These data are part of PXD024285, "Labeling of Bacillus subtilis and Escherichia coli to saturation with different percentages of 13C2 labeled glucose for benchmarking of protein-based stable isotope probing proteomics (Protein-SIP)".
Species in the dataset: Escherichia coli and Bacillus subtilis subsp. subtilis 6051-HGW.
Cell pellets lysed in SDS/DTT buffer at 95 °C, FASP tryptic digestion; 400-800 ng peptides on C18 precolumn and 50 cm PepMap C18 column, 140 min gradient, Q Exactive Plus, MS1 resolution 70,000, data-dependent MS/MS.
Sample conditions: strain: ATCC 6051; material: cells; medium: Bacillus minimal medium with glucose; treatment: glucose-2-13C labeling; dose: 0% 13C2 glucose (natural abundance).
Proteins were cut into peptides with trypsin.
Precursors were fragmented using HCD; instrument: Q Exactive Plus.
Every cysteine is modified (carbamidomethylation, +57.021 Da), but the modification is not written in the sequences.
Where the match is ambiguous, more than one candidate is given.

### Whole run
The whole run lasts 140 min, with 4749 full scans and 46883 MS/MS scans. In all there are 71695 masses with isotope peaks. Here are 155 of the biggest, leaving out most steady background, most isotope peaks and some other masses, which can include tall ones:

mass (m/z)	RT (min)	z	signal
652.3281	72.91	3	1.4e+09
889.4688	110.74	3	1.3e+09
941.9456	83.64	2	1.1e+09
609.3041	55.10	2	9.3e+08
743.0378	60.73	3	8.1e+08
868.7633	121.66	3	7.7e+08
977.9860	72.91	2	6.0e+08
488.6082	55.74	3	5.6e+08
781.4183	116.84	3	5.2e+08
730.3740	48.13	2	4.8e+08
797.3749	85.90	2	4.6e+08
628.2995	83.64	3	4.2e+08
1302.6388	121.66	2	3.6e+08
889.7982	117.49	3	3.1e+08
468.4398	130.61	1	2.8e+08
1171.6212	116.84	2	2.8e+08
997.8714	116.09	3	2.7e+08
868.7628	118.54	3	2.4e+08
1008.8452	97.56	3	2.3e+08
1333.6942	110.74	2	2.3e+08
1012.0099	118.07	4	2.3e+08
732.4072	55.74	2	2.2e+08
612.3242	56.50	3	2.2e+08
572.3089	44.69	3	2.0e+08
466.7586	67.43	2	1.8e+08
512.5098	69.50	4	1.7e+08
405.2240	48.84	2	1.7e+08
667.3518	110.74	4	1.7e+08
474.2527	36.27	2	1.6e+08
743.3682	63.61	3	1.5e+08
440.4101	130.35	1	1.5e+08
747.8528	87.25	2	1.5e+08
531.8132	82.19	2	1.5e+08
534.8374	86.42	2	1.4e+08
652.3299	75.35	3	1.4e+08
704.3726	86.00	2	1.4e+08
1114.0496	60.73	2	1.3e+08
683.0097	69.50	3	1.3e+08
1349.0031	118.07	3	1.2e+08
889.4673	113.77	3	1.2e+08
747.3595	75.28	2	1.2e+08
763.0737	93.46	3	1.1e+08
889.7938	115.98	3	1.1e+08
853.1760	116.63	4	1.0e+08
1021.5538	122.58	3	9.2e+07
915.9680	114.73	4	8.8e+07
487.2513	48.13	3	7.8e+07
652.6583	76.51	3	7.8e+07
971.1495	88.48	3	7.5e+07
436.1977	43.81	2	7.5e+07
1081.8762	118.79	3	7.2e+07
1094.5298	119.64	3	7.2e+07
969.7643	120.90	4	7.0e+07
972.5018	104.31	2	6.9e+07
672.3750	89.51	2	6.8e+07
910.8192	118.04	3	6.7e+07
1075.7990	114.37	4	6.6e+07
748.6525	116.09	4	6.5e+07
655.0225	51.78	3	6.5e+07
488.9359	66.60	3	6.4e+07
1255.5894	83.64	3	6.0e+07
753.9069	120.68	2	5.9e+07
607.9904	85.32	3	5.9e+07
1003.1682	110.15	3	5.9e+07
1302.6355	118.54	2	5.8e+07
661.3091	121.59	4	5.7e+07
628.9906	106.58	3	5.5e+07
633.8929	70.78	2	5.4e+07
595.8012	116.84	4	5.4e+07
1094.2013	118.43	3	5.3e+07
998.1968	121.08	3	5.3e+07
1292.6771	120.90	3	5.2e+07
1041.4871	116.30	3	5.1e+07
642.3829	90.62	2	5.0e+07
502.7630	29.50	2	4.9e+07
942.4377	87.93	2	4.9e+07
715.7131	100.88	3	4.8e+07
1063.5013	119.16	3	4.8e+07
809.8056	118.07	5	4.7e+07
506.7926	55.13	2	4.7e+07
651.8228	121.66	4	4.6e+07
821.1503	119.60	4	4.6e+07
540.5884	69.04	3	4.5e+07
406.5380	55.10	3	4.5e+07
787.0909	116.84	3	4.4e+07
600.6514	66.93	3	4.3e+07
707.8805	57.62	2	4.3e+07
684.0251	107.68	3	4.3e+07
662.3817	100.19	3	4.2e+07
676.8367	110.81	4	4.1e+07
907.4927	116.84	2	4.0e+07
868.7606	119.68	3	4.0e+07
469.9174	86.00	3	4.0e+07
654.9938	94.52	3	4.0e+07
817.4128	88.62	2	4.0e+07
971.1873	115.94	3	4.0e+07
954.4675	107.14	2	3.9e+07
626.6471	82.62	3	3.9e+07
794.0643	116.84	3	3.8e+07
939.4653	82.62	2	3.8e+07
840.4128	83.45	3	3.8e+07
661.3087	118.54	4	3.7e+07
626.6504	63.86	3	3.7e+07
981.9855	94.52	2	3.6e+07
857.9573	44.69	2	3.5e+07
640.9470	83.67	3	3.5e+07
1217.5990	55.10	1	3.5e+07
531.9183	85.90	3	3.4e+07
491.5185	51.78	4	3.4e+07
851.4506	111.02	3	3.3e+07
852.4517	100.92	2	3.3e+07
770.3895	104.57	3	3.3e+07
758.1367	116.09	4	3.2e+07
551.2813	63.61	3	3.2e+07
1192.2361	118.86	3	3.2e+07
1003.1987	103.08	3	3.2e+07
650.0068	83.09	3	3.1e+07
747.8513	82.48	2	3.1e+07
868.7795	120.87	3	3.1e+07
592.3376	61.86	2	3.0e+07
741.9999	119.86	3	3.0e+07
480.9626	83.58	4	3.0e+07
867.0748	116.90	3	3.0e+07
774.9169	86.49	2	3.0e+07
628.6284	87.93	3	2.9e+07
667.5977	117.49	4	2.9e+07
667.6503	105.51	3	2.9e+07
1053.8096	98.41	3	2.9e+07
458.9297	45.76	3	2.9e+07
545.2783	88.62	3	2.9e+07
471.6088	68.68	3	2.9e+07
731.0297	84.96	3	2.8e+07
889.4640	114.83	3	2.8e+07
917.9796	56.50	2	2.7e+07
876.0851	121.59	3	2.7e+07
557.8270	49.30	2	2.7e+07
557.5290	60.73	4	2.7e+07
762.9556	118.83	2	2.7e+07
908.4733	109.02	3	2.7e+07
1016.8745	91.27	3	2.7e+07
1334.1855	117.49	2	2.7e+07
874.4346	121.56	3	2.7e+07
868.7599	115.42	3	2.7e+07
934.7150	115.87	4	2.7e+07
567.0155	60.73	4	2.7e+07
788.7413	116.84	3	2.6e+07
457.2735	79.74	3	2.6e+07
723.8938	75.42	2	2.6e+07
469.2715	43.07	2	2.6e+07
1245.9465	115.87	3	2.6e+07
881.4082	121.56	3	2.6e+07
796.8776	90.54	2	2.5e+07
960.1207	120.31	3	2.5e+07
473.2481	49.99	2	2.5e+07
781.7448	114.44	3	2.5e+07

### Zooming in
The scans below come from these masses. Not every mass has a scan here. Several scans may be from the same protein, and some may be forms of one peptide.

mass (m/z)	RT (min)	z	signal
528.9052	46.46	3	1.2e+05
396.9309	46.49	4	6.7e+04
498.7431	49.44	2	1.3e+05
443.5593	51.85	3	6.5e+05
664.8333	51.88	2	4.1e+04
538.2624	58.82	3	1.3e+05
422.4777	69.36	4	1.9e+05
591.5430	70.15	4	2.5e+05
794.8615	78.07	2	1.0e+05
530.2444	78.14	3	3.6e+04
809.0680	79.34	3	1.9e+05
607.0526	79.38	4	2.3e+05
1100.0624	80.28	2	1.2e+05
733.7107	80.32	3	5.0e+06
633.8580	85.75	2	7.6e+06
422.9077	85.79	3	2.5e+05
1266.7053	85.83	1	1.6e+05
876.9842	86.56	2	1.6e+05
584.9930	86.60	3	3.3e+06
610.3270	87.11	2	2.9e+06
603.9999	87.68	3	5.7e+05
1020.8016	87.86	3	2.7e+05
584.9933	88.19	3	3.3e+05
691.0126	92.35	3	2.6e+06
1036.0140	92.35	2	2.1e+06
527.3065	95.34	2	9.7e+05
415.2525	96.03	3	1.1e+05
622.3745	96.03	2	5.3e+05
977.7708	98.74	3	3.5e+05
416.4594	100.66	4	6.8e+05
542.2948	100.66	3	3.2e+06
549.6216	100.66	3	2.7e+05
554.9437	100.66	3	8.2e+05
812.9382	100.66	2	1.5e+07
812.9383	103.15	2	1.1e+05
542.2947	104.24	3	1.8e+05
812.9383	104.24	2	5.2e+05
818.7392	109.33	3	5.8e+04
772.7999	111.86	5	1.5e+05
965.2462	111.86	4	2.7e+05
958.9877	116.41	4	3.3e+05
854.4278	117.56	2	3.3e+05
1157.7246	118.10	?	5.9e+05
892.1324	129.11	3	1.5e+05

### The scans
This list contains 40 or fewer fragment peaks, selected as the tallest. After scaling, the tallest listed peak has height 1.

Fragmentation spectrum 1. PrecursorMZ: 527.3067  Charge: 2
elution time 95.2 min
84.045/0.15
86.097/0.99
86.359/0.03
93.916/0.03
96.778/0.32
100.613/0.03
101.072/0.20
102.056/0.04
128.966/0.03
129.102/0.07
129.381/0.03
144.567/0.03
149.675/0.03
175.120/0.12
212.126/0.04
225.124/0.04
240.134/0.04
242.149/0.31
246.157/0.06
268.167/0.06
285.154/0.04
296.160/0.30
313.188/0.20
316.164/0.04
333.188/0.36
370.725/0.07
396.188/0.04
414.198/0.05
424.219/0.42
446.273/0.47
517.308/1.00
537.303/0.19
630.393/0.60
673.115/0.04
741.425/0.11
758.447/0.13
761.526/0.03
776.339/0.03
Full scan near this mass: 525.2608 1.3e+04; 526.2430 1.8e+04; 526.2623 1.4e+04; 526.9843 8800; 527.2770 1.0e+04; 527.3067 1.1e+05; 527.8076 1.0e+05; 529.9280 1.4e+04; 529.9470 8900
Annotated peaks: 84.045 = a1+; 86.097 = Imm-L/I; 101.072 = Imm-Q; 175.120 = y1+; 242.149 = internal LQ; 246.157 = y2+; 268.167 = a3+; 296.160 = b3+; 313.188 = internal ALQ; 316.164 = y3-NH3+; 333.188 = y3+; 370.725 = y7-H2O++; 424.219 = b4+; 446.273 = y4+; 517.308 = y5+; 537.303 = b5+; 630.393 = y6+; 741.425 = y7-NH3+; 758.447 = y7+
Call: (pyro)-QALQLALSAR
Reliability: 99%
Source protein: Uncharacterized protein YoeB (yoeB, O34841)

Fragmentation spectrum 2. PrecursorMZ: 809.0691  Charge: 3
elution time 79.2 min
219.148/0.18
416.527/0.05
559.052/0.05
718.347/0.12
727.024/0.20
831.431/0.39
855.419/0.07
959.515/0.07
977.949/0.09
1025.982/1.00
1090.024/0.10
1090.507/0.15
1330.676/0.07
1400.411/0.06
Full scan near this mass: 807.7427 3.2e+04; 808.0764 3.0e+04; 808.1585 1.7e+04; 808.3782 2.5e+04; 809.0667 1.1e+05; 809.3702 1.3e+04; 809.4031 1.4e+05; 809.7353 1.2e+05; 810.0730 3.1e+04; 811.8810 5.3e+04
Annotated peaks: 219.148 = a2+; 718.347 = y6+; 727.024 = y18+++; 831.431 = y7+; 855.419 = y14++; 959.515 = y8+; 1025.982 = b17++; 1090.024 = y18++; 1330.676 = y11+
Call: FVKPEDSYEELEKLTNQAER
Reliability: 90%
Source protein: Serine--tRNA ligase (serS, P37464)

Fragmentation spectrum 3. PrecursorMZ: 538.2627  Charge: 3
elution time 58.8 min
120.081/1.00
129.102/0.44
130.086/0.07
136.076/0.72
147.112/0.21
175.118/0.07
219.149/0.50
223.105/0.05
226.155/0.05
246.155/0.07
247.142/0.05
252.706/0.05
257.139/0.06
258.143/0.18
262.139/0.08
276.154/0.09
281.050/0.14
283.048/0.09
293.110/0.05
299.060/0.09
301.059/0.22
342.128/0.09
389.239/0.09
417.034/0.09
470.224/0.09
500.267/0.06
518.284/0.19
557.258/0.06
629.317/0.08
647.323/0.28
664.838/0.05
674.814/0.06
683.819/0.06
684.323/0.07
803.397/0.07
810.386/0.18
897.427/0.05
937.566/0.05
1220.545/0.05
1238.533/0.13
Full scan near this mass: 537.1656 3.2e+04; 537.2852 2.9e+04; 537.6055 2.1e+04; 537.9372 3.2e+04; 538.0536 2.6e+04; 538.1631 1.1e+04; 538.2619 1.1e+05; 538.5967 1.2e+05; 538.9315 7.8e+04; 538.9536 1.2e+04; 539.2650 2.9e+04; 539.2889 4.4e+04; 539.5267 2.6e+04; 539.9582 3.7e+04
Annotated peaks: 120.081 = Imm-F; 129.102 = y1-H2O+; 130.086 = y1-NH3+; 136.076 = Imm-Y; 147.112 = y1+; 219.149 = a2+; 226.155 = internal KP; 247.142 = b2+; 258.143 = y2-H2O+; 276.154 = y2+; 293.110 = internal YE; 342.128 = internal PED; 389.239 = y3+; 470.224 = internal KPED; 500.267 = y4-H2O+; 518.284 = y4+; 629.317 = y5-H2O+; 647.323 = y5+; 674.814 = y11-H2O++; 683.819 = y11++; 684.323 = y11++ M+1; 803.397 = b7+; 810.386 = y6+; 897.427 = y7+; 1220.545 = y10-H2O+; 1238.533 = y10+
Call: FVKPEDSYEELEK
Reliability: 99%
Source protein: Serine--tRNA ligase (serS, P37464)

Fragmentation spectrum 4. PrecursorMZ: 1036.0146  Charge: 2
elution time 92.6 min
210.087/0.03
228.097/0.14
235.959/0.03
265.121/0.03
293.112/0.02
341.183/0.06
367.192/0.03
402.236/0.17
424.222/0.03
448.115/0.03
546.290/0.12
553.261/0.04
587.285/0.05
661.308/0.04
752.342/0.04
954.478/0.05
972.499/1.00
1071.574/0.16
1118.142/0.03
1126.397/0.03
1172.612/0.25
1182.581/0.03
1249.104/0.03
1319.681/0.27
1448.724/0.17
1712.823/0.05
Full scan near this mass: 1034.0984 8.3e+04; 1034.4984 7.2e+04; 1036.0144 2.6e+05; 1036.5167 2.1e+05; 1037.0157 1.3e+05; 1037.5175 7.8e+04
Annotated peaks: 228.097 = b3-H2O+; 293.112 = internal YE; 341.183 = b4-H2O+; 402.236 = y4+; 546.290 = y6+; 661.308 = y7+; 752.342 = b7+; 954.478 = y10-H2O+; 972.499 = y10+; 1071.574 = y11+; 1172.612 = y12+; 1319.681 = y13+; 1448.724 = y14+; 1712.823 = y16+
Call: GSTITYEFTVPTLDGSPSAK
Reliability: 90%
Source protein: Uncharacterized protein YoeB (yoeB, O34841)

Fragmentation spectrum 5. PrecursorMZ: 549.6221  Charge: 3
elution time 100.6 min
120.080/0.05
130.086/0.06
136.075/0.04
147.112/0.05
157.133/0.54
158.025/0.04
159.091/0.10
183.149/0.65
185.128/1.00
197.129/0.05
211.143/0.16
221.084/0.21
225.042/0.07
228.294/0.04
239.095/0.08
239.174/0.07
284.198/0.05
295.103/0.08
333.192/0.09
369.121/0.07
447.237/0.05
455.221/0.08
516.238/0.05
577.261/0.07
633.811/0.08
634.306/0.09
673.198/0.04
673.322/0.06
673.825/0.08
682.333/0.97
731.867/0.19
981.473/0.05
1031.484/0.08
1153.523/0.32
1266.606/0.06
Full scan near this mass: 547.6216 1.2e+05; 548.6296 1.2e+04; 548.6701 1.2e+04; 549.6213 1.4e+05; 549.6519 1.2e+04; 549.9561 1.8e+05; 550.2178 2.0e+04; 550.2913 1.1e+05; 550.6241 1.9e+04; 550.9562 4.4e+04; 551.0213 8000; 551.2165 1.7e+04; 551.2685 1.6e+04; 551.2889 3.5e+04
Annotated peaks: 130.086 = y1-NH3+; 147.112 = y1+; 157.133 = a2+; 159.091 = Imm-W; 183.149 = internal PI-CO; 185.128 = b2+; 197.129 = internal VP; 211.143 = internal PI; 284.198 = b3+; 333.192 = y2+; 447.237 = y3+; 455.221 = y12+++; 577.261 = y10++; 633.811 = y11++; 673.322 = y12-H2O++; 673.825 = y12-NH3++; 682.333 = y12++; 731.867 = y13++; 981.473 = y8+; 1153.523 = y10+; 1266.606 = y11+
Call: LAVPIGDGDNLLNWK plus a sodium ion in place of a proton (+21.982 Da), site not determined
Reliability: 90%
Source protein: Uncharacterized protein YoeB (yoeB, O34841)

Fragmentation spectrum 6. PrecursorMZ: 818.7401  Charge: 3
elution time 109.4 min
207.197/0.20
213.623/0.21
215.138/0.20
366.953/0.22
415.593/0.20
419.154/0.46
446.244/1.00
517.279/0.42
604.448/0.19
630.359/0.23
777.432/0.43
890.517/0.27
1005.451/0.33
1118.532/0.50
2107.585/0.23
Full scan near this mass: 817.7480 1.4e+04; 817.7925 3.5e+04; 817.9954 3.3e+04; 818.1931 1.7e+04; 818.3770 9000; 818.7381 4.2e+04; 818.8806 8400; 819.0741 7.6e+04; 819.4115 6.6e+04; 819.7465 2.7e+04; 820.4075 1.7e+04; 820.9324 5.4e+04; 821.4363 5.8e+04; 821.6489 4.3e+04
Annotated peaks: 215.138 = internal IT; 446.244 = y4+; 517.279 = y5+; 630.359 = y6+; 777.432 = y7+; 890.517 = y8+
Call: VAEMFGADAITTNNELFIAPMAK
Reliability: 60%
Source protein: Alanine--anticapsin ligase (bacD, P39641), if the peptide is right

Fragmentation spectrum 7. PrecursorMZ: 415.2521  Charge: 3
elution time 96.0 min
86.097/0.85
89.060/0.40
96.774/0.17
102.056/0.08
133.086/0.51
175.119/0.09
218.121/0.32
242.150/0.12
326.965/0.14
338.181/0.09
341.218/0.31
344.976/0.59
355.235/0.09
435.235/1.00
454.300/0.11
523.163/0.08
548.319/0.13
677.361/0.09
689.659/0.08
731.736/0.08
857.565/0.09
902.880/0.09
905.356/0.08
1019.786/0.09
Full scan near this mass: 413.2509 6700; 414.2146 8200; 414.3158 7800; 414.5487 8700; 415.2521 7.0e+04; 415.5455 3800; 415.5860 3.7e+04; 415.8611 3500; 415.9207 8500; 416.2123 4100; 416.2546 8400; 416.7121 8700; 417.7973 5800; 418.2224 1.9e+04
Annotated peaks: 86.097 = Imm-L/I; 102.056 = Imm-E; 175.119 = y1+; 218.121 = y3++; 242.150 = internal LQ; 338.181 = y2+; 341.218 = b3+; 355.235 = internal LQL; 435.235 = y3+; 454.300 = b4+; 548.319 = y4+; 677.361 = y5+
Call: VLQLLELPYR
Reliability: 99%
Source protein: Serine--tRNA ligase (serS, P37464)

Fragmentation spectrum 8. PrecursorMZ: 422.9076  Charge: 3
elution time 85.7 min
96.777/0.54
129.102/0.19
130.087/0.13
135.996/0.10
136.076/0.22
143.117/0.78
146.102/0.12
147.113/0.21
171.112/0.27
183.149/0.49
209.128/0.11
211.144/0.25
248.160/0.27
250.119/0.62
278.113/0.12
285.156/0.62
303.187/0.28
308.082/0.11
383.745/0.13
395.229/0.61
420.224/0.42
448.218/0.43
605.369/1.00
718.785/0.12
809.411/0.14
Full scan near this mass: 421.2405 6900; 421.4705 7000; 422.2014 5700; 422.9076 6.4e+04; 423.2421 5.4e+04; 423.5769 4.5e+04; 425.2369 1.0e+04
Annotated peaks: 129.102 = y1-H2O+; 130.087 = y1-NH3+; 136.076 = Imm-Y; 143.117 = a2+; 147.113 = y1+; 171.112 = b2+; 183.149 = internal PI-CO; 211.144 = internal PI; 248.160 = y2+; 250.119 = internal NY-CO; 278.113 = internal NY; 285.156 = b3+; 303.187 = y5++; 395.229 = y3+; 420.224 = a4+; 448.218 = b4+; 605.369 = y5+
Call: AVNYLTPIFTK
Reliability: 99%
Source protein: Uncharacterized protein YoeB (yoeB, O34841)

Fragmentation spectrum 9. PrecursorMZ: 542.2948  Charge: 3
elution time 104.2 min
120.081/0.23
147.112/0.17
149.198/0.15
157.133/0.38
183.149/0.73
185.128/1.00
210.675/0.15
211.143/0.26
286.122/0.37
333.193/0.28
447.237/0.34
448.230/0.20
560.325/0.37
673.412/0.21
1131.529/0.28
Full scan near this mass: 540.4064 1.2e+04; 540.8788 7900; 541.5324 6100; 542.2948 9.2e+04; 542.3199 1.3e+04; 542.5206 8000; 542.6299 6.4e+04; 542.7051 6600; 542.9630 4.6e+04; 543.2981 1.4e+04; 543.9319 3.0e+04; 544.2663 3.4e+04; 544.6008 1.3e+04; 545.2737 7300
Compared with scan 5, the neutral mass is about 21.98 Da lighter. Shared peaks include that scan's b2+, y1+, y2+ and y3+. Moved by the same mass: that scan's y10+ to 1131.529.
Annotated peaks: 147.112 = y1+; 157.133 = a2+; 183.149 = internal PI-CO; 185.128 = b2+; 211.143 = internal PI; 333.193 = y2+; 447.237 = y3+; 560.325 = y4+; 673.412 = y5+; 1131.529 = y10+
Call: LAVPIGDGDNLLNWK
Reliability: 99%
Source protein: Uncharacterized protein YoeB (yoeB, O34841)

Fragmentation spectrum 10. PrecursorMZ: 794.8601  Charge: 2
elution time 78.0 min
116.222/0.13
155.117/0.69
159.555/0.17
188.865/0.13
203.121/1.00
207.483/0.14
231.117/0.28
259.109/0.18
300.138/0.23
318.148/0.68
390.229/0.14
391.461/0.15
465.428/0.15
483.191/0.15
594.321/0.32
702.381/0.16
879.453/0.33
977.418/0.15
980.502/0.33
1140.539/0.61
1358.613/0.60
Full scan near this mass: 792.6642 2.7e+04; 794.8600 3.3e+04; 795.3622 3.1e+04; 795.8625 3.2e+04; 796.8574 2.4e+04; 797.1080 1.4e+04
Annotated peaks: 203.121 = a2+; 231.117 = b2+; 300.138 = b3-H2O+; 318.148 = b3+; 390.229 = y4+; 594.321 = y6+; 879.453 = y9+; 980.502 = y10+; 1140.539 = y11+; 1358.613 = y13+
Call: VMSMCTGDLGFTAAK
Reliability: 99%
Source protein: Serine--tRNA ligase (serS, P37464)

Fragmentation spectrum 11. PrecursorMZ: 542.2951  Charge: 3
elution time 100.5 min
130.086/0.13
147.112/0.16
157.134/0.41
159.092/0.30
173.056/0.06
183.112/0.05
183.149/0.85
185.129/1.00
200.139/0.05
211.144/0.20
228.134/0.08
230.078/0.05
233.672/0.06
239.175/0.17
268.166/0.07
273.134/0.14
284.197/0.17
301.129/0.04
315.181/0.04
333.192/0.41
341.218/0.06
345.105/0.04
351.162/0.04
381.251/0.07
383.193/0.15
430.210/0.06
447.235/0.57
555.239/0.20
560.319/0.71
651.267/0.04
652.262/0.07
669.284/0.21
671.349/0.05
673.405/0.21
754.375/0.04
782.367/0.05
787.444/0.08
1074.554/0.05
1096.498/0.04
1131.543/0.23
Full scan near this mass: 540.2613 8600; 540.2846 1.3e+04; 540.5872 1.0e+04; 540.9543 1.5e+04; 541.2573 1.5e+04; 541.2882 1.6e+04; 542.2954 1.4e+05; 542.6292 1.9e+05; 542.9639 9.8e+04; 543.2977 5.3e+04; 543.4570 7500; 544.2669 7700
The same precursor as scan 9, but 4 min earlier. Recurring here: that scan's b2+, y1+, y2+, y3+, y4+, y5+ and y10+.
Annotated peaks: 130.086 = y1-NH3+; 147.112 = y1+; 157.134 = a2+; 159.092 = Imm-W; 173.056 = internal GD; 183.149 = internal PI-CO; 185.129 = b2+; 200.139 = internal NL-CO; 211.144 = internal PI; 228.134 = internal NL; 230.078 = internal DN; 268.166 = internal AVP; 273.134 = internal NW-CO; 284.197 = b3+; 301.129 = internal NW; 315.181 = y2-H2O+; 333.192 = y2+; 341.218 = internal NLL; 345.105 = internal GDGD; 381.251 = b4+; 383.193 = internal PIGD; 430.210 = y3-NH3+; 447.235 = y3+; 555.239 = internal PIGDGD; 560.319 = y4+; 671.349 = y12++; 673.405 = y5+; 787.444 = y6+; 1131.543 = y10+
Call: LAVPIGDGDNLLNWK
Reliability: 99%
Source protein: Uncharacterized protein YoeB (yoeB, O34841)

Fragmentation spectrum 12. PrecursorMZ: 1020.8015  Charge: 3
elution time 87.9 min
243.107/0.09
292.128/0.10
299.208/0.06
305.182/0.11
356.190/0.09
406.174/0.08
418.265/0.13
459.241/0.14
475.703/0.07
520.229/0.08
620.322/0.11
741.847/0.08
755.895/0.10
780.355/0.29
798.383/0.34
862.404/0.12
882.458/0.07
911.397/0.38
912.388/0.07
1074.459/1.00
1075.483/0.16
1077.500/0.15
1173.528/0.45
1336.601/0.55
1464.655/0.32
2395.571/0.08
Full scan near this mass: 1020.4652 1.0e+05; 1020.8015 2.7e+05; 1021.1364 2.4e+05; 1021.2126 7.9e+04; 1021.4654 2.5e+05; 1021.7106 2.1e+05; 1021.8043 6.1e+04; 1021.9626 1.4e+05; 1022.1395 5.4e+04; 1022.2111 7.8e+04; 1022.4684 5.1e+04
Annotated peaks: 243.107 = internal QN; 292.128 = internal YQ; 299.208 = b3+; 305.182 = y3+; 356.190 = internal QNL; 406.174 = internal YQN; 418.265 = y4+; 459.241 = b4+; 620.322 = y6+; 741.847 = b13++; 780.355 = y7+; 798.383 = b14++; 862.404 = b15++; 911.397 = y8+; 1074.459 = y9+; 1077.500 = b10+; 1173.528 = y10+; 1336.601 = y11+; 1464.655 = y12+
Call: KAVCPSGTFEYQNLQYVYMCSDLGTK selected as M+1
Reliability: 99%
Source protein: Uncharacterized protein YoeB (yoeB, O34841)

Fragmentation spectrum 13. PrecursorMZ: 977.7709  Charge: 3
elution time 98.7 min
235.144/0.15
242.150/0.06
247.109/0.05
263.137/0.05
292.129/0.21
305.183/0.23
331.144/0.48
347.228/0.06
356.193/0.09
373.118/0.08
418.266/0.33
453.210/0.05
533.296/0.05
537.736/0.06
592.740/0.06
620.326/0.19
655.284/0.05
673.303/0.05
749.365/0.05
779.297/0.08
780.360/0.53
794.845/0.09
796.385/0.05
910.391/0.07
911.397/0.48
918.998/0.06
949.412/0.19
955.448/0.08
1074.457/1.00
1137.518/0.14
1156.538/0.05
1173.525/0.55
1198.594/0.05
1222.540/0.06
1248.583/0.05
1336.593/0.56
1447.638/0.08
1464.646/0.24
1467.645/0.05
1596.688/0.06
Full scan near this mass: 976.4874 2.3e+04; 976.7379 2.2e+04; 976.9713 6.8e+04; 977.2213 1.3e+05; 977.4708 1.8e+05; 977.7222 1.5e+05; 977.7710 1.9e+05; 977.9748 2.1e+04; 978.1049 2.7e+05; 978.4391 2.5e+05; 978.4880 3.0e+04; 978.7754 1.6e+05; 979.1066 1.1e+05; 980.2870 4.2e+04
Annotated peaks: 235.144 = internal YV-CO; 242.150 = internal LQ; 263.137 = internal YV; 292.129 = internal YQ; 305.183 = y3+; 331.144 = b3+; 356.193 = internal QNL; 418.266 = y4+; 533.296 = y5+; 537.736 = y9++; 620.326 = y6+; 655.284 = b7-H2O+; 673.303 = b7+; 780.360 = y7+; 911.397 = y8+; 949.412 = b9+; 1074.457 = y9+; 1173.525 = y10+; 1222.540 = b11-H2O+; 1336.593 = y11+; 1447.638 = y12-NH3+; 1464.646 = y12+; 1467.645 = b13+
Call: AVCPSGTFEYQNLQYVYMCSDLGTK
Reliability: 99%
Source protein: Uncharacterized protein YoeB (yoeB, O34841)

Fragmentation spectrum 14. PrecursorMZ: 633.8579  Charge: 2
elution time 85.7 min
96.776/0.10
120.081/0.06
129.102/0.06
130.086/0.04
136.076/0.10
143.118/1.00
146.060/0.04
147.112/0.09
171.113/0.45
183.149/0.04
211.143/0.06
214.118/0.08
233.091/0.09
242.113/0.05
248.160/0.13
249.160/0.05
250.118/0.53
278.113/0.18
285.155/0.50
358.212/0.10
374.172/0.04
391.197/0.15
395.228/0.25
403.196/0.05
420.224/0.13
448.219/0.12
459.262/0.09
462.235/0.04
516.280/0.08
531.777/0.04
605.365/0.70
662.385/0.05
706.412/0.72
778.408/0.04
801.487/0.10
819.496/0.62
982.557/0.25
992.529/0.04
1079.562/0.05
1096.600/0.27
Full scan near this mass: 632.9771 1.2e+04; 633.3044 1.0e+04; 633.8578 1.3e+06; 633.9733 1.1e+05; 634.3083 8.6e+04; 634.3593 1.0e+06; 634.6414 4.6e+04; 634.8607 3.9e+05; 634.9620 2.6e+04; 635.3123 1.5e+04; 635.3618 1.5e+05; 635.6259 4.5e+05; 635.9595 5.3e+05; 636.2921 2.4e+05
The same neutral mass as scan 8, in a different charge state and at about the same time. Shared peaks include that scan's b2+, b3+, b4+, y1+, y2+, y3+ and y5+.
Annotated peaks: 120.081 = Imm-F; 129.102 = y1-H2O+; 130.086 = y1-NH3+; 136.076 = Imm-Y; 143.118 = a2+; 147.112 = y1+; 171.113 = b2+; 183.149 = internal PI-CO; 211.143 = internal PI; 214.118 = internal VN; 248.160 = y2+; 250.118 = internal NY-CO; 278.113 = internal NY; 285.155 = b3+; 358.212 = internal PIF; 391.197 = internal NYL; 395.228 = y3+; 420.224 = a4+; 448.219 = b4+; 459.262 = internal TPIF; 605.365 = y5+; 706.412 = y6+; 801.487 = y7-H2O+; 819.496 = y7+; 982.557 = y8+; 1096.600 = y9+
Call: AVNYLTPIFTK
Reliability: 99%
Source protein: Uncharacterized protein YoeB (yoeB, O34841)

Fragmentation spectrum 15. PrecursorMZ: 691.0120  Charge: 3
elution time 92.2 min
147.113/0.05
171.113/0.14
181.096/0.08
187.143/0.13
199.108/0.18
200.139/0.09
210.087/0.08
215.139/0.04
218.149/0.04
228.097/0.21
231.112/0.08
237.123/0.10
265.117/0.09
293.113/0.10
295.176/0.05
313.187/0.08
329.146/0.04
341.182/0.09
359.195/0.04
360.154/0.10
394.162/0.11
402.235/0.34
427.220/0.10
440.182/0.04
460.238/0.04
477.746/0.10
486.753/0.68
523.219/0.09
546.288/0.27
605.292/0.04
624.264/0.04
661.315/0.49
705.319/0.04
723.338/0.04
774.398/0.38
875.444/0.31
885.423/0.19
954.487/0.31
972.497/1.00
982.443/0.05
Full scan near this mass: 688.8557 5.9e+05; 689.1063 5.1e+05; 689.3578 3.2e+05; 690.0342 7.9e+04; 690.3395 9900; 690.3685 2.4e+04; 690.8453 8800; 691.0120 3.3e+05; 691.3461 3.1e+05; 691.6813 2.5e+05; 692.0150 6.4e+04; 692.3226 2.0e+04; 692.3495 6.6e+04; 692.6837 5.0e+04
Same neutral mass as scan 4, in a different charge state and at about the same time. The peaks in common include that scan's y4+, y6+, y7+ and y10+.
Annotated peaks: 147.113 = y1+; 171.113 = internal PT-CO; 181.096 = internal PT-H2O; 187.143 = internal TI-CO; 199.108 = internal PT; 200.139 = y2-H2O+; 215.139 = internal TI; 218.149 = y2+; 228.097 = b3-H2O+; 237.123 = internal TY-CO; 265.117 = internal TY; 293.113 = internal YE; 329.146 = internal GSPS; 341.182 = b4-H2O+; 359.195 = b4+; 394.162 = internal TYE; 402.235 = y4+; 427.220 = internal PTLD; 440.182 = internal YEF; 460.238 = b5+; 477.746 = y10-H2O++; 486.753 = y10++; 546.288 = y6+; 605.292 = b6-H2O+; 661.315 = y7+; 774.398 = y8+; 875.444 = y9+; 954.487 = y10-H2O+; 972.497 = y10+; 982.443 = b9-H2O+
Call: GSTITYEFTVPTLDGSPSAK
Reliability: 99%
Source protein: Uncharacterized protein YoeB (yoeB, O34841)

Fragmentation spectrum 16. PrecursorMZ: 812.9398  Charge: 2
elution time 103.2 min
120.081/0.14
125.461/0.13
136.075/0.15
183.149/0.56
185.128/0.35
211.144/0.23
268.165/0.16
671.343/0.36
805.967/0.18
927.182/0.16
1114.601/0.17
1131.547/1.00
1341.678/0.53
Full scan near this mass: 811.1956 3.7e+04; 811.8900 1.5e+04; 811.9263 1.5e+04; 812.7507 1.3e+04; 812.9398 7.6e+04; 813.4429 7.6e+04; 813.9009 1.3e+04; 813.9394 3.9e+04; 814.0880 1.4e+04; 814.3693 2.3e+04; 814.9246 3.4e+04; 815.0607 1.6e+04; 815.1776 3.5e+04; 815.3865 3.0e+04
Same neutral mass as scan 11, at another charge, but 3 min later. Recurring here: scan 11's b2+, y10+ and y12++.
Annotated peaks: 183.149 = internal PI-CO; 185.128 = b2+; 211.144 = internal PI; 268.165 = internal AVP; 671.343 = y12++; 1131.547 = y10+; 1341.678 = y12+
Call: LAVPIGDGDNLLNWK
Reliability: 60%
Source protein: Uncharacterized protein YoeB (yoeB, O34841), if the peptide is right

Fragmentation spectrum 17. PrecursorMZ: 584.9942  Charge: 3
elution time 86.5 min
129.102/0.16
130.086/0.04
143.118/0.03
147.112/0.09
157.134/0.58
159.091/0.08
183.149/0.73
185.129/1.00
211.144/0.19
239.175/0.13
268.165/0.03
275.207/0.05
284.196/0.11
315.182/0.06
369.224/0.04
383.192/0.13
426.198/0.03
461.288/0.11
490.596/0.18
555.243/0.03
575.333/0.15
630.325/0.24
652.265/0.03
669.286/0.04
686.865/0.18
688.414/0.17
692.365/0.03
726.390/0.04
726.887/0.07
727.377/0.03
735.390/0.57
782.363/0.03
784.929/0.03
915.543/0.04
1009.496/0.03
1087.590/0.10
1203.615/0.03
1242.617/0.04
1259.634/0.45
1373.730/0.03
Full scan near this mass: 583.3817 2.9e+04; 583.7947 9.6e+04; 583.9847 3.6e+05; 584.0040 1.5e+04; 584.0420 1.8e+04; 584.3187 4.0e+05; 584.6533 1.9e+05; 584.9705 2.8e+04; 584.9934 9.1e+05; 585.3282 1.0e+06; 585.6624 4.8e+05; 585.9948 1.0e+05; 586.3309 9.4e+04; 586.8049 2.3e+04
Compared with scan 11, the neutral mass is about 128.10 Da heavier. Recurring here: that scan's b2+, b3+ and y1+. Moved by the same mass: scan 11's y2+ to 461.288 (y3+ here), y3+ to 575.333 (y4+ here), y4+ to 688.414 (y5+ here), y6+ to 915.543 (y7+ here), y10+ to 1259.634 (y11+ here).
Annotated peaks: 129.102 = y1-H2O+; 130.086 = y1-NH3+; 147.112 = y1+; 157.134 = a2+; 159.091 = Imm-W; 183.149 = internal PI-CO; 185.129 = b2+; 211.144 = internal PI; 268.165 = internal AVP; 275.207 = y2+; 284.196 = b3+; 315.182 = internal WK; 383.192 = internal PIGD; 461.288 = y3+; 490.596 = y13+++; 555.243 = internal PIGDGD; 575.333 = y4+; 630.325 = y11++; 686.865 = y12++; 688.414 = y5+; 726.390 = y13-H2O++; 726.887 = y13-NH3++; 735.390 = y13++; 784.929 = y14++; 915.543 = y7+; 1087.590 = y9+; 1242.617 = y11-NH3+; 1259.634 = y11+
Call: LAVPIGDGDNLLNWKK
Reliability: 99%
Source protein: Uncharacterized protein YoeB (yoeB, O34841)

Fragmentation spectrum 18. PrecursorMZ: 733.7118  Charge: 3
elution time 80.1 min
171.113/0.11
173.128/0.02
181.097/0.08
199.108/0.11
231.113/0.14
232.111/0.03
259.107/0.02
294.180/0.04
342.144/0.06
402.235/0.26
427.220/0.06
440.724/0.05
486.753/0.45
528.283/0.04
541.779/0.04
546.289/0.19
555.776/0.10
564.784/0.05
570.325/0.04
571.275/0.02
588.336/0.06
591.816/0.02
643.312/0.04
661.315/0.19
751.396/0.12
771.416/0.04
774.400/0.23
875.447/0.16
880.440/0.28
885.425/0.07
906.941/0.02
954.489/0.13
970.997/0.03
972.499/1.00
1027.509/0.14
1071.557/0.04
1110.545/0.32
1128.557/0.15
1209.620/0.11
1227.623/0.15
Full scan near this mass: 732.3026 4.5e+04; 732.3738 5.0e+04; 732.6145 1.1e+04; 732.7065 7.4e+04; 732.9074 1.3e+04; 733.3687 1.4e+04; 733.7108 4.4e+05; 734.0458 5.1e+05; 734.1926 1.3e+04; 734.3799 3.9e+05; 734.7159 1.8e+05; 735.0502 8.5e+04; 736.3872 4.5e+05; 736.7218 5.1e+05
Against scan 4, this peptide measures about 128.10 Da heavier. The peaks in common include scan 4's y4+, y6+, y7+ and y10+. Shifted by that mass: that scan's b7+ to 880.440 (b8+ here).
Annotated peaks: 171.113 = internal PT-CO; 181.097 = internal PT-H2O; 199.108 = internal PT; 402.235 = y4+; 427.220 = internal PTLD; 440.724 = b8++; 486.753 = y10++; 546.289 = y6+; 555.776 = b10-H2O++; 564.784 = b10++; 570.325 = b6-H2O+; 571.275 = internal PTLDGS; 588.336 = b6+; 661.315 = y7+; 751.396 = b7+; 774.400 = y8+; 875.447 = y9+; 880.440 = b8+; 954.489 = y10-H2O+; 972.499 = y10+; 1027.509 = b9+; 1110.545 = b10-H2O+; 1128.557 = b10+; 1209.620 = b11-H2O+; 1227.623 = b11+
Call: KGSTITYEFTVPTLDGSPSAK
Reliability: 99%
Source protein: Uncharacterized protein YoeB (yoeB, O34841)

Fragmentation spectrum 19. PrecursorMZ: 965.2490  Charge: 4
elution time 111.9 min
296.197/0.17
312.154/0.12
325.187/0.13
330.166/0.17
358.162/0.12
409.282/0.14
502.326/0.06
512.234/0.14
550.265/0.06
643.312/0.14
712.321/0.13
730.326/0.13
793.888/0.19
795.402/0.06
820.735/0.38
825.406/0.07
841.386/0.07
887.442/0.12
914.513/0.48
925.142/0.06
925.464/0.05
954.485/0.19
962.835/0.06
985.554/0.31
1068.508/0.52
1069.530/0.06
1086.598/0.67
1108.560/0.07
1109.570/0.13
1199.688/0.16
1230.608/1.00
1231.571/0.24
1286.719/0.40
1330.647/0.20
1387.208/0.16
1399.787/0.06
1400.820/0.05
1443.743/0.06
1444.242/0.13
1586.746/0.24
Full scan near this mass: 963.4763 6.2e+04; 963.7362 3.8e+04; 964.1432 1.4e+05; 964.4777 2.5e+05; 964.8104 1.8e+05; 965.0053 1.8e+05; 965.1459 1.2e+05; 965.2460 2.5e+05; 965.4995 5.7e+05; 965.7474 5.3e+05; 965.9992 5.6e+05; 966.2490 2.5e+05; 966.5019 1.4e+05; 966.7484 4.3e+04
Annotated peaks: 296.197 = internal VPV; 312.154 = b3-H2O+; 325.187 = internal IPN; 330.166 = b3+; 358.162 = internal ELD; 512.234 = b5-H2O+; 550.265 = internal PHESV; 793.888 = y14++; 820.735 = y22+++; 841.386 = b8-H2O+; 887.442 = y24+++; 925.142 = y25+++; 954.485 = b9-H2O+; 962.835 = y26+++; 1068.508 = y19++; 1230.608 = y22++; 1330.647 = y24++; 1387.208 = y25++; 1443.743 = y26++; 1444.242 = y26++ M+1; 1586.746 = y14+
Call: TVEAELDTILLSIPNIPHESVPVGETEDDNVEVRK
Reliability: 60%
Source protein: Serine--tRNA ligase (serS, P37464), if the peptide is right
Looks chimeric with: DGLDELSITAPTDVIELK (2+), giving 502.326 = y4+; 730.326 = b7+; 914.513 = y8+; 985.554 = y9+; 1086.598 = y10+; 1199.688 = y11+; 1286.719 = y12+

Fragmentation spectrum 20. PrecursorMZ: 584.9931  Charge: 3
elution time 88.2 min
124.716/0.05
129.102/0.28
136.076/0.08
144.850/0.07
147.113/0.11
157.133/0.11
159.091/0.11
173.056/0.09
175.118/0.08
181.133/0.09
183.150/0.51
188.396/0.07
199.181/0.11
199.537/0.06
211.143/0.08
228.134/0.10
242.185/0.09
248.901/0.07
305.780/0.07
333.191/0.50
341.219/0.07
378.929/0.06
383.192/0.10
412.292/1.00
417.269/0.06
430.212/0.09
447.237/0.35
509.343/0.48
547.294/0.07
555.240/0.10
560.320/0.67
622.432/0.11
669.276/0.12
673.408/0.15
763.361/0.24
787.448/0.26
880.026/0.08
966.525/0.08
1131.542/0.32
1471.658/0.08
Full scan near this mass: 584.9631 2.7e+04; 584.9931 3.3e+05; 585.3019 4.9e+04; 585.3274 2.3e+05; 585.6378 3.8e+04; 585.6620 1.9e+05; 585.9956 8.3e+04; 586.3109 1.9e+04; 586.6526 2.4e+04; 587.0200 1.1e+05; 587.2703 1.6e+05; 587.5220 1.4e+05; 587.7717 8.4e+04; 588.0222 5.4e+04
Against scan 11, this peptide measures about 128.09 Da heavier. The peaks in common include scan 11's y1+, y2+, y3+, y4+, y5+, y6+ and y10+. Shifted by that mass: that scan's b3+ to 412.292 (b4+ here), b4+ to 509.343 (b5+ here).
Annotated peaks: 129.102 = y1-H2O+; 147.113 = y1+; 159.091 = Imm-W; 173.056 = internal GD; 183.150 = internal PI-CO; 211.143 = internal PI; 228.134 = internal NL; 242.185 = b2+; 333.191 = y2+; 341.219 = internal NLL; 383.192 = internal PIGD; 412.292 = b4+; 430.212 = y3-NH3+; 447.237 = y3+; 509.343 = b5+; 555.240 = internal PIGDGD; 560.320 = y4+; 622.432 = b6+; 673.408 = y5+; 787.448 = y6+; 966.525 = b10+; 1131.542 = y10+
Call: KLAVPIGDGDNLLNWK
Reliability: 99%
Source protein: Uncharacterized protein YoeB (yoeB, O34841)

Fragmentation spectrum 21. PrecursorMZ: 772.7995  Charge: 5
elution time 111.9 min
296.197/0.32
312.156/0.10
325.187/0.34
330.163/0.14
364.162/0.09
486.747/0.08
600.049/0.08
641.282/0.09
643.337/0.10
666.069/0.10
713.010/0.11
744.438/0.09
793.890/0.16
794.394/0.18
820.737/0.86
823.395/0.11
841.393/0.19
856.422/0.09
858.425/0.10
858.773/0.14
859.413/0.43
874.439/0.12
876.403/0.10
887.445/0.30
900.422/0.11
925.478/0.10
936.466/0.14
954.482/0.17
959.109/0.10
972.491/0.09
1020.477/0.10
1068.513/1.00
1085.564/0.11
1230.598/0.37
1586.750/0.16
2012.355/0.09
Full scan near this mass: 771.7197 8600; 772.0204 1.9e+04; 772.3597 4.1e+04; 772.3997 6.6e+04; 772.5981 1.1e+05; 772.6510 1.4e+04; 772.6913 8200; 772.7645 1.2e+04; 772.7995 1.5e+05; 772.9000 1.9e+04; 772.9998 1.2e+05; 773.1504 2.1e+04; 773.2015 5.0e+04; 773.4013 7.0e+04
Annotated peaks: 296.197 = internal VPV; 312.156 = b3-H2O+; 325.187 = internal IPN; 330.163 = b3+; 364.162 = internal PHE; 643.337 = b6+; 744.438 = y6+; 793.890 = y14++; 794.394 = y14++ M+1; 820.737 = y22+++; 841.393 = b8-H2O+; 858.425 = y23+++; 859.413 = b8+; 887.445 = y24+++; 954.482 = b9-H2O+; 972.491 = b9+; 1068.513 = y19++; 1085.564 = b10+; 1230.598 = y22++; 1586.750 = y14+
Call: TVEAELDTILLSIPNIPHESVPVGETEDDNVEVRK selected as M+2
Reliability: 90%
Source protein: Serine--tRNA ligase (serS, P37464)

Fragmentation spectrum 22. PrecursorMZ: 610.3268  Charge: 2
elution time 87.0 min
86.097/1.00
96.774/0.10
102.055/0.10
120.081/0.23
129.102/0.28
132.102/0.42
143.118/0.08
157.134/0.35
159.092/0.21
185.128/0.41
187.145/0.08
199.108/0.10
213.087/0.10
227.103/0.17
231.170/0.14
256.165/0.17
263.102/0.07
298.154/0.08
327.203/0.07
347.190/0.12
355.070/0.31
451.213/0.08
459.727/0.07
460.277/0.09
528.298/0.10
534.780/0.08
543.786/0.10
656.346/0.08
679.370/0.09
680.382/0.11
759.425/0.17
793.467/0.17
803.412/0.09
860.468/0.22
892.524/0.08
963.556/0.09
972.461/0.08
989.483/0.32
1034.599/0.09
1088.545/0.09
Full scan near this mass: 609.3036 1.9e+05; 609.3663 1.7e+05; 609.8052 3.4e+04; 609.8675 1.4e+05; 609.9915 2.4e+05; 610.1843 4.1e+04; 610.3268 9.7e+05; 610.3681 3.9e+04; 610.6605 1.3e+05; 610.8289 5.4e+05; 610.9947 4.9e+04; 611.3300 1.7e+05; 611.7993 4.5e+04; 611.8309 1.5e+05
Annotated peaks: 86.097 = Imm-L/I; 120.081 = Imm-F; 132.102 = y1+; 159.092 = Imm-W; 231.170 = y2+; 263.102 = internal FD; 298.154 = b2-NH3+; 451.213 = b7-NH3++; 459.727 = b7++; 528.298 = b4+; 656.346 = b5+; 803.412 = b6+; 972.461 = b8-NH3+; 989.483 = b8+; 1088.545 = b9+
Call: WKVNQFDAVI
Reliability: 99%
Source protein: Uncharacterized protein YoeB (yoeB, O34841)

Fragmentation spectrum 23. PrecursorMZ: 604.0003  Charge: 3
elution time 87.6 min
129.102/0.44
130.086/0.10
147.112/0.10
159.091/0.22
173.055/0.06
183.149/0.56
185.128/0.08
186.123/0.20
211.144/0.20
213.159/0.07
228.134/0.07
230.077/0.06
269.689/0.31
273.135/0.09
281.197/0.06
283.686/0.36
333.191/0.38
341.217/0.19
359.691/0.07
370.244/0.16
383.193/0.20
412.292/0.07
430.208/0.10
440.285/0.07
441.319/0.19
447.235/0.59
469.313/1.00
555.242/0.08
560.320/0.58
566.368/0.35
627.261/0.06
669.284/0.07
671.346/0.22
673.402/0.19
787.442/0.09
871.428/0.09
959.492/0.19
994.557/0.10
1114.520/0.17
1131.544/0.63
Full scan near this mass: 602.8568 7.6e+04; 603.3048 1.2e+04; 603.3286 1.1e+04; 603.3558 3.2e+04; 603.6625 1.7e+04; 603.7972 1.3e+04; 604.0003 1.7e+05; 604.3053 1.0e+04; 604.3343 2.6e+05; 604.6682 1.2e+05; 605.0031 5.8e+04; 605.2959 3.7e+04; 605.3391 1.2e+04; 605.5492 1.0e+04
Compared with scan 20, this peptide measures about 57.02 Da heavier. The peaks in common include that scan's y1+, y2+, y3+, y4+, y5+, y6+ and y10+. Shifted by that mass: scan 20's b4+ to 469.313 (b5+ here), b5+ to 566.368 (b6+ here).
Annotated peaks: 129.102 = y1-H2O+; 130.086 = y1-NH3+; 147.112 = y1+; 159.091 = Imm-W; 173.055 = internal GD; 183.149 = internal PI-CO; 185.128 = internal LA; 186.123 = b2+; 211.144 = internal PI; 228.134 = internal NL; 230.077 = internal DN; 281.197 = b3-H2O+; 283.686 = b6++; 333.191 = y2+; 341.217 = internal NLL; 370.244 = b4+; 383.193 = internal PIGD; 412.292 = internal KLAV; 430.208 = y3-NH3+; 441.319 = a5+; 447.235 = y3+; 469.313 = b5+; 555.242 = internal PIGDGD; 560.320 = y4+; 566.368 = b6+; 671.346 = y12++; 673.402 = y5+; 787.442 = y6+; 959.492 = y8+; 1114.520 = y10-NH3+; 1131.544 = y10+
Call: GKLAVPIGDGDNLLNWK
Reliability: 99%
Source protein: Uncharacterized protein YoeB (yoeB, O34841)

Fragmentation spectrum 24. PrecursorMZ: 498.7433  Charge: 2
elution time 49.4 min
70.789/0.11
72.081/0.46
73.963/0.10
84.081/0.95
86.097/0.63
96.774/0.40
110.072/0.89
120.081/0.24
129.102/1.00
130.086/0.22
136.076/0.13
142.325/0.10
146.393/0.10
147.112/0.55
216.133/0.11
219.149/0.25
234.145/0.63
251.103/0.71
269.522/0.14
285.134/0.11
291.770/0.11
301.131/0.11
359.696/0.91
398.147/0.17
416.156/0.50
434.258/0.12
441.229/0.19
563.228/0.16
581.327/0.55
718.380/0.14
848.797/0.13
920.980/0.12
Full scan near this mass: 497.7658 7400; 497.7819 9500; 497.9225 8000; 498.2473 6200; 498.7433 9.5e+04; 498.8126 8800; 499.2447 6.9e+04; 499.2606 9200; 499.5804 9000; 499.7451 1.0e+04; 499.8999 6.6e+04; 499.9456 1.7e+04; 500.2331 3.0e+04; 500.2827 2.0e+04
Annotated peaks: 72.081 = Imm-V; 84.081 = Imm-K-NH3; 110.072 = Imm-H; 120.081 = Imm-F; 129.102 = y1-H2O+; 130.086 = y1-NH3+; 136.076 = Imm-Y; 147.112 = y1+; 216.133 = y2-H2O+; 234.145 = y2+; 251.103 = a2+; 285.134 = internal HF; 301.131 = internal YH; 359.696 = y6++; 398.147 = b3-H2O+; 416.156 = b3+; 434.258 = y4+; 441.229 = y7++; 563.228 = b4+; 581.327 = y5+; 718.380 = y6+
Call: DYHFTVSK
Reliability: 99%
Source protein: Uncharacterized protein YoeB (yoeB, O34841)

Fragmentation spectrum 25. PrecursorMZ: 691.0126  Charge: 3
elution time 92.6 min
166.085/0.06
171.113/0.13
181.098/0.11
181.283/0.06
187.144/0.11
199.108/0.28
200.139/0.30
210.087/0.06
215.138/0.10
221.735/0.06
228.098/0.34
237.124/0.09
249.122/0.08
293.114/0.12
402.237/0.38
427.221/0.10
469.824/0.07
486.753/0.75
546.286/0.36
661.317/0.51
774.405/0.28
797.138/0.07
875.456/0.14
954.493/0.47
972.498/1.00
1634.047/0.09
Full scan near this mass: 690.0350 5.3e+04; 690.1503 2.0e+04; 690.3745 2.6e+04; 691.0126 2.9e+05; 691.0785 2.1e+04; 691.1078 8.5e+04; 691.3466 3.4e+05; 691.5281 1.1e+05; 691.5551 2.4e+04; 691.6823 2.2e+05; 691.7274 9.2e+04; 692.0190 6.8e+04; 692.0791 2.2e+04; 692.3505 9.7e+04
The same neutral mass as scan 4, in a different charge state and at about the same time. Recurring here: that scan's y4+, y6+, y7+ and y10+.
Annotated peaks: 171.113 = internal PT-CO; 181.098 = internal PT-H2O; 187.144 = internal TI-CO; 199.108 = internal PT; 200.139 = y2-H2O+; 215.138 = internal TI; 228.098 = b3-H2O+; 249.122 = internal FT; 293.114 = internal YE; 402.237 = y4+; 427.221 = internal PTLD; 486.753 = y10++; 546.286 = y6+; 661.317 = y7+; 774.405 = y8+; 875.456 = y9+; 954.493 = y10-H2O+; 972.498 = y10+
Call: GSTITYEFTVPTLDGSPSAK
Reliability: 90%
Source protein: Uncharacterized protein YoeB (yoeB, O34841)

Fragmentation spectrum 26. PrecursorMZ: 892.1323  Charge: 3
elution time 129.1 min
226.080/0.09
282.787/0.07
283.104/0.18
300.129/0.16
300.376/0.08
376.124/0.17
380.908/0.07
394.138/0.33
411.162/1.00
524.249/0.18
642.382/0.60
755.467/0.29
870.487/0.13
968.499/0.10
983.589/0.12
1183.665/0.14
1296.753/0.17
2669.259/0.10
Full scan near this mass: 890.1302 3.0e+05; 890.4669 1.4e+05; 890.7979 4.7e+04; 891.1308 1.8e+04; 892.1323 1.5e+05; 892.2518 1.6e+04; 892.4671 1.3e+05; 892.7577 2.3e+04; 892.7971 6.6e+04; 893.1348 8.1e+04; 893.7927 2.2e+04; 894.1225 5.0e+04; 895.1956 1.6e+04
Annotated peaks: 226.080 = b2+; 283.104 = b3+; 300.129 = internal NGQ; 394.138 = b4-NH3+; 411.162 = b4+; 524.249 = b5+; 642.382 = y6+; 755.467 = y7+; 870.487 = y8+; 983.589 = y9+; 1183.665 = y11+; 1296.753 = y12+
Call: (pyro)-QNGQIPETAEDLVIEAIDIPDGLLK
Reliability: 45%
Other contenders: (pyro)-QNGQIPETAEDLVIEAIDLPDGLLK - 45%
The sequence fits with Ile and with Leu.
Source protein: Alanine--anticapsin ligase (bacD, P39641)

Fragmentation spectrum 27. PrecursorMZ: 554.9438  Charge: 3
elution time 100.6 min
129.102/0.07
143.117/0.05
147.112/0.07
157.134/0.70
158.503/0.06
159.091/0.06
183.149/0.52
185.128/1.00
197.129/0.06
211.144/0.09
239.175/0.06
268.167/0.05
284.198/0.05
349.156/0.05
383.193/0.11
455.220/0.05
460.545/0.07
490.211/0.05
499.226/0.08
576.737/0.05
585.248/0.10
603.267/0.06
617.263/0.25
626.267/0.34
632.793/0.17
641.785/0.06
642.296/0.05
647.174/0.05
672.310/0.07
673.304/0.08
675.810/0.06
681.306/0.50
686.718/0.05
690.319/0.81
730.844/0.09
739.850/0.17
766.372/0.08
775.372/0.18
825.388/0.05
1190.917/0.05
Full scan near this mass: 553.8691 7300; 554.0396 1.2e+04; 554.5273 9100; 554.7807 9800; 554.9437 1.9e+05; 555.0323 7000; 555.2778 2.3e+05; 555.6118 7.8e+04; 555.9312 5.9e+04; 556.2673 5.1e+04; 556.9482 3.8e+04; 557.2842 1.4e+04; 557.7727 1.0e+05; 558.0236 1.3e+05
Compared with scan 11, the neutral mass is about 37.95 Da heavier. Shared peaks include that scan's b2+, b3+ and y1+. Shifted by that mass, divided by the ion's charge: that scan's y12++ to 690.319.
Annotated peaks: 129.102 = y1-H2O+; 147.112 = y1+; 157.134 = a2+; 159.091 = Imm-W; 183.149 = internal PI-CO; 185.128 = b2+; 197.129 = internal VP; 211.144 = internal PI; 268.167 = internal AVP; 284.198 = b3+; 383.193 = internal PIGD; 460.545 = y12+++; 490.211 = y8-H2O++; 499.226 = y8++; 576.737 = y10-NH3++; 585.248 = y10++; 632.793 = y11-H2O++; 641.785 = y11++; 681.306 = y12-H2O++; 690.319 = y12++; 730.844 = y13-H2O++; 739.850 = y13++; 766.372 = y14-H2O++; 775.372 = y14++
Call: LAVPIGDGDNLLNWK, carrying a calcium ion in place of two protons (+37.947 Da) at an undetermined site
Reliability: 90%
Source protein: Uncharacterized protein YoeB (yoeB, O34841)

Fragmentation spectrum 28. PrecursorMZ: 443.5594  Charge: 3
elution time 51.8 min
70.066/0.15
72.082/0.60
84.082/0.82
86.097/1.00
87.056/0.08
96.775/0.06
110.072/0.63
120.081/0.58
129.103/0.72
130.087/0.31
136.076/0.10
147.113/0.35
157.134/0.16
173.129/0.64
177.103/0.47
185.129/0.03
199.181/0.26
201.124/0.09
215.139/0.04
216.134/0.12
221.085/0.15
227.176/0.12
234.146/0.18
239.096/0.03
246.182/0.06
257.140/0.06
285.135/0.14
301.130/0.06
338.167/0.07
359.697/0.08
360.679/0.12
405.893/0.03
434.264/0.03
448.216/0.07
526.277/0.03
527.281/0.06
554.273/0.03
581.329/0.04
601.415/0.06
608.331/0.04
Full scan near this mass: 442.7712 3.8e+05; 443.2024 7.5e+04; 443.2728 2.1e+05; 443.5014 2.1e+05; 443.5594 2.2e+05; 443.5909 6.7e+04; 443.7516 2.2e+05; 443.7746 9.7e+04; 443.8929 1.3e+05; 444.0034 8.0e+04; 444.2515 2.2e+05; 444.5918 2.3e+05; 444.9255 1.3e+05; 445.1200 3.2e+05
Compared with scan 24, the neutral mass is about 332.18 Da heavier. Recurring here: scan 24's y1+, y2+, y4+, y5+ and y6++.
Annotated peaks: 72.082 = Imm-V; 84.082 = Imm-K-NH3; 110.072 = Imm-H; 120.081 = Imm-F; 129.103 = y1-H2O+; 130.087 = y1-NH3+; 136.076 = Imm-Y; 147.113 = y1+; 173.129 = internal TV-CO; 177.103 = a2+; 201.124 = internal TV; 216.134 = y2-H2O+; 234.146 = y2+; 257.140 = internal HF-CO; 285.135 = internal HF; 301.130 = internal YH; 359.697 = y6++; 434.264 = y4+; 448.216 = b4+; 554.273 = y9-NH3++; 581.329 = y5+
Call: GFKDYHFTVSK
Reliability: 99%
Source protein: Uncharacterized protein YoeB (yoeB, O34841)

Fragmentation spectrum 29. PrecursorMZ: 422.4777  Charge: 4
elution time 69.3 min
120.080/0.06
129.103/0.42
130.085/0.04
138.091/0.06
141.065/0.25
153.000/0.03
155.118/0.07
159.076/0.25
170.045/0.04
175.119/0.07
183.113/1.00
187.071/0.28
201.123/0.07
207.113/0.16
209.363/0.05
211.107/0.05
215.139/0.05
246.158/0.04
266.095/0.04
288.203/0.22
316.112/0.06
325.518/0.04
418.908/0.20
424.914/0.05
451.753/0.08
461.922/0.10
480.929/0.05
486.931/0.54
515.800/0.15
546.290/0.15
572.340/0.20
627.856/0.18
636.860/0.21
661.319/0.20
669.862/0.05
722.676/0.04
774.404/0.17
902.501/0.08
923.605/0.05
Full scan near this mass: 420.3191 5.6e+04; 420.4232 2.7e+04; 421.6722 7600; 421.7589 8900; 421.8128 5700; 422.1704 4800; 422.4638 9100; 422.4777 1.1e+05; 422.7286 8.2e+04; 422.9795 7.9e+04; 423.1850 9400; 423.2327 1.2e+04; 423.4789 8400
Annotated peaks: 159.076 = internal GE-CO; 175.119 = y1+; 187.071 = internal GE; 201.123 = a2+; 211.107 = b2-H2O+; 288.203 = y2+; 316.112 = internal GEE; 424.914 = y10+++; 451.753 = y7++; 486.931 = y12+++; 515.800 = y8++; 546.290 = y4+; 572.340 = y9++; 627.856 = y10-H2O++; 636.860 = y10++; 661.319 = y5+; 774.404 = y6+; 902.501 = y7+
Call: EVGEEIKKLDEELR
Reliability: 99%
Source protein: Serine--tRNA ligase (serS, P37464)

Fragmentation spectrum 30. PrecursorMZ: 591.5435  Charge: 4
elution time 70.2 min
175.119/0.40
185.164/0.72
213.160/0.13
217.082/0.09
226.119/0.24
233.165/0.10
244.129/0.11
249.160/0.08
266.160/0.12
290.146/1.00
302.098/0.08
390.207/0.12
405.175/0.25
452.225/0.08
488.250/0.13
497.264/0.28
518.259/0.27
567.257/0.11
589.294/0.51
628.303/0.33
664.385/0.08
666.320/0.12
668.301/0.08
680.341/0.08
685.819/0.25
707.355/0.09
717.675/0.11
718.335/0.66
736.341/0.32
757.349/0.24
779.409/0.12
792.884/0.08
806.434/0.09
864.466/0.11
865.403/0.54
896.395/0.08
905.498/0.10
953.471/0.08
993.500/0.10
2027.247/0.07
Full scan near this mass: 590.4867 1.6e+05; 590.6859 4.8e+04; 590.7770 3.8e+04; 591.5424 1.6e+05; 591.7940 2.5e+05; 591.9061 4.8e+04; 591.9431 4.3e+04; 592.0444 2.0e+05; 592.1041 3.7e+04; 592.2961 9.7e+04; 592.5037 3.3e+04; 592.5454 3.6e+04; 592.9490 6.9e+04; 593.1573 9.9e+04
Annotated peaks: 175.119 = y1+; 185.164 = a2+; 213.160 = b2+; 217.082 = internal TD; 244.129 = internal DK; 266.160 = internal HK; 290.146 = y2+; 302.098 = internal GED; 390.207 = b7++; 405.175 = y3+; 452.225 = internal HKGE; 488.250 = y8-H2O++; 497.264 = b9++; 518.259 = y4+; 567.257 = y14+++; 589.294 = y5+; 628.303 = y10++; 664.385 = b6+; 685.819 = y11++; 717.675 = y18+++; 718.335 = y6+; 736.341 = y12++; 779.409 = b7+; 792.884 = y13++; 865.403 = y7+; 993.500 = y8+
Call: LVHKGEDLTDFDKFEALDDR
Reliability: 99%
Source protein: Serine--tRNA ligase (serS, P37464)

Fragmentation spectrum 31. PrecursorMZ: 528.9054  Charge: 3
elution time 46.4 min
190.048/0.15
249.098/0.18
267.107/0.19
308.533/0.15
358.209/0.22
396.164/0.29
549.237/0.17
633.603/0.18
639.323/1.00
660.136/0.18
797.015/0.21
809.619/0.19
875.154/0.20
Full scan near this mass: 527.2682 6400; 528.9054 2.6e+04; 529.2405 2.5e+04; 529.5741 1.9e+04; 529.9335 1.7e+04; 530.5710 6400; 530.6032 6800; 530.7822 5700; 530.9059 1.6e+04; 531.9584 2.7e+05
Annotated peaks: 249.098 = b2-H2O+; 267.107 = b2+; 358.209 = y3+; 396.164 = b3-H2O+; 639.323 = y6+
Call: EHFWNTMSGHNPK
Reliability: 90%
Source protein: Uncharacterized protein YoeB (yoeB, O34841)

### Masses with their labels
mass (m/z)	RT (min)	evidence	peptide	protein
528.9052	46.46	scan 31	EHFWNTMSGHNPK	yoeB
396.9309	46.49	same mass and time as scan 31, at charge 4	EHFWNTMSGHNPK	yoeB
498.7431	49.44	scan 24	DYHFTVSK	yoeB
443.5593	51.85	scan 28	GFKDYHFTVSK	yoeB
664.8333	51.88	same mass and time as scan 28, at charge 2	GFKDYHFTVSK	yoeB
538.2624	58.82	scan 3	FVKPEDSYEELEK	serS
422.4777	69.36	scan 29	EVGEEIKKLDEELR	serS
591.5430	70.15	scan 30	LVHKGEDLTDFDKFEALDDR	serS
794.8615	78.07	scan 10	VMSMCTGDLGFTAAK	serS
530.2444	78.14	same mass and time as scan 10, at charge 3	VMSMCTGDLGFTAAK	serS
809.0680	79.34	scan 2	FVKPEDSYEELEKLTNQAER	serS
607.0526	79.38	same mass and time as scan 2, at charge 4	FVKPEDSYEELEKLTNQAER	serS
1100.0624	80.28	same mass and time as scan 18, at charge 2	KGSTITYEFTVPTLDGSPSAK	yoeB
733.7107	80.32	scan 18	KGSTITYEFTVPTLDGSPSAK	yoeB
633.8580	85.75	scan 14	AVNYLTPIFTK	yoeB
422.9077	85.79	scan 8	AVNYLTPIFTK	yoeB
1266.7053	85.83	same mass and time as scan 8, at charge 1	AVNYLTPIFTK	yoeB
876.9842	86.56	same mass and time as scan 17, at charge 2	LAVPIGDGDNLLNWKK	yoeB
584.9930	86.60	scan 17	LAVPIGDGDNLLNWKK	yoeB
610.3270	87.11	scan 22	WKVNQFDAVI	yoeB
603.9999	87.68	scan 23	GKLAVPIGDGDNLLNWK	yoeB
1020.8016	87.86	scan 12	KAVCPSGTFEYQNLQYVYMCSDLGTK selected as M+1	yoeB
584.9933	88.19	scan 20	KLAVPIGDGDNLLNWK	yoeB
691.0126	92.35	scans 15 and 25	GSTITYEFTVPTLDGSPSAK	yoeB
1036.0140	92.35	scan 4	GSTITYEFTVPTLDGSPSAK	yoeB
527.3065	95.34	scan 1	(pyro)-QALQLALSAR	yoeB
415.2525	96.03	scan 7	VLQLLELPYR	serS
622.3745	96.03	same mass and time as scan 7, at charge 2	VLQLLELPYR	serS
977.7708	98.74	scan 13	AVCPSGTFEYQNLQYVYMCSDLGTK	yoeB
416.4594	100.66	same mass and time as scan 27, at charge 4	LAVPIGDGDNLLNWK and a calcium ion in place of two protons (+37.947 Da), position not fixed by the fragments	yoeB
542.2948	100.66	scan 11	LAVPIGDGDNLLNWK	yoeB
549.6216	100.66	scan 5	LAVPIGDGDNLLNWK + a sodium ion in place of a proton (+21.982 Da) (site open)	yoeB
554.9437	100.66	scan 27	LAVPIGDGDNLLNWK with a calcium ion in place of two protons (+37.947 Da); the site is not settled	yoeB
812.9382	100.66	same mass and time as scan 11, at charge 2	LAVPIGDGDNLLNWK	yoeB
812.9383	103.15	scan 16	LAVPIGDGDNLLNWK (uncertain)	yoeB, if the peptide is right
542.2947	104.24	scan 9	LAVPIGDGDNLLNWK	yoeB
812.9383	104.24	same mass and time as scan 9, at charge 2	LAVPIGDGDNLLNWK	yoeB
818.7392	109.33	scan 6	VAEMFGADAITTNNELFIAPMAK (uncertain)	bacD, if the peptide is right
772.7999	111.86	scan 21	TVEAELDTILLSIPNIPHESVPVGETEDDNVEVRK selected as M+2	serS
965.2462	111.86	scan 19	TVEAELDTILLSIPNIPHESVPVGETEDDNVEVRK (uncertain)	serS, if the peptide is right
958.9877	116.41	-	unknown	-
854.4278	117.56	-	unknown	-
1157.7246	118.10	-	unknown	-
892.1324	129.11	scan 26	(pyro)-QNGQIPETAEDLVIEAIDIPDGLLK (I or L uncertain)	bacD

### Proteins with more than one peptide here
- Scans 1, 4, 5, 8, 9, 11, 12, 13, 14, 15, 17, 18, 20, 22, 23, 24, 25, 27, 28 and 31: 14 peptides of Uncharacterized protein YoeB (yoeB, O34841). These scans cover residues 34-56, 59-84, 87-97, 103-131, 140-160 and 172-181 of its 181 residues. Scan 16 may belong here too.
- Scans 2, 3, 7, 10, 21, 29 and 30: 7 peptides of Serine--tRNA ligase (serS, P37464). These scans cover residues 18-37, 78-126 and 289-333 of its 425 residues. Scan 19 may belong here too.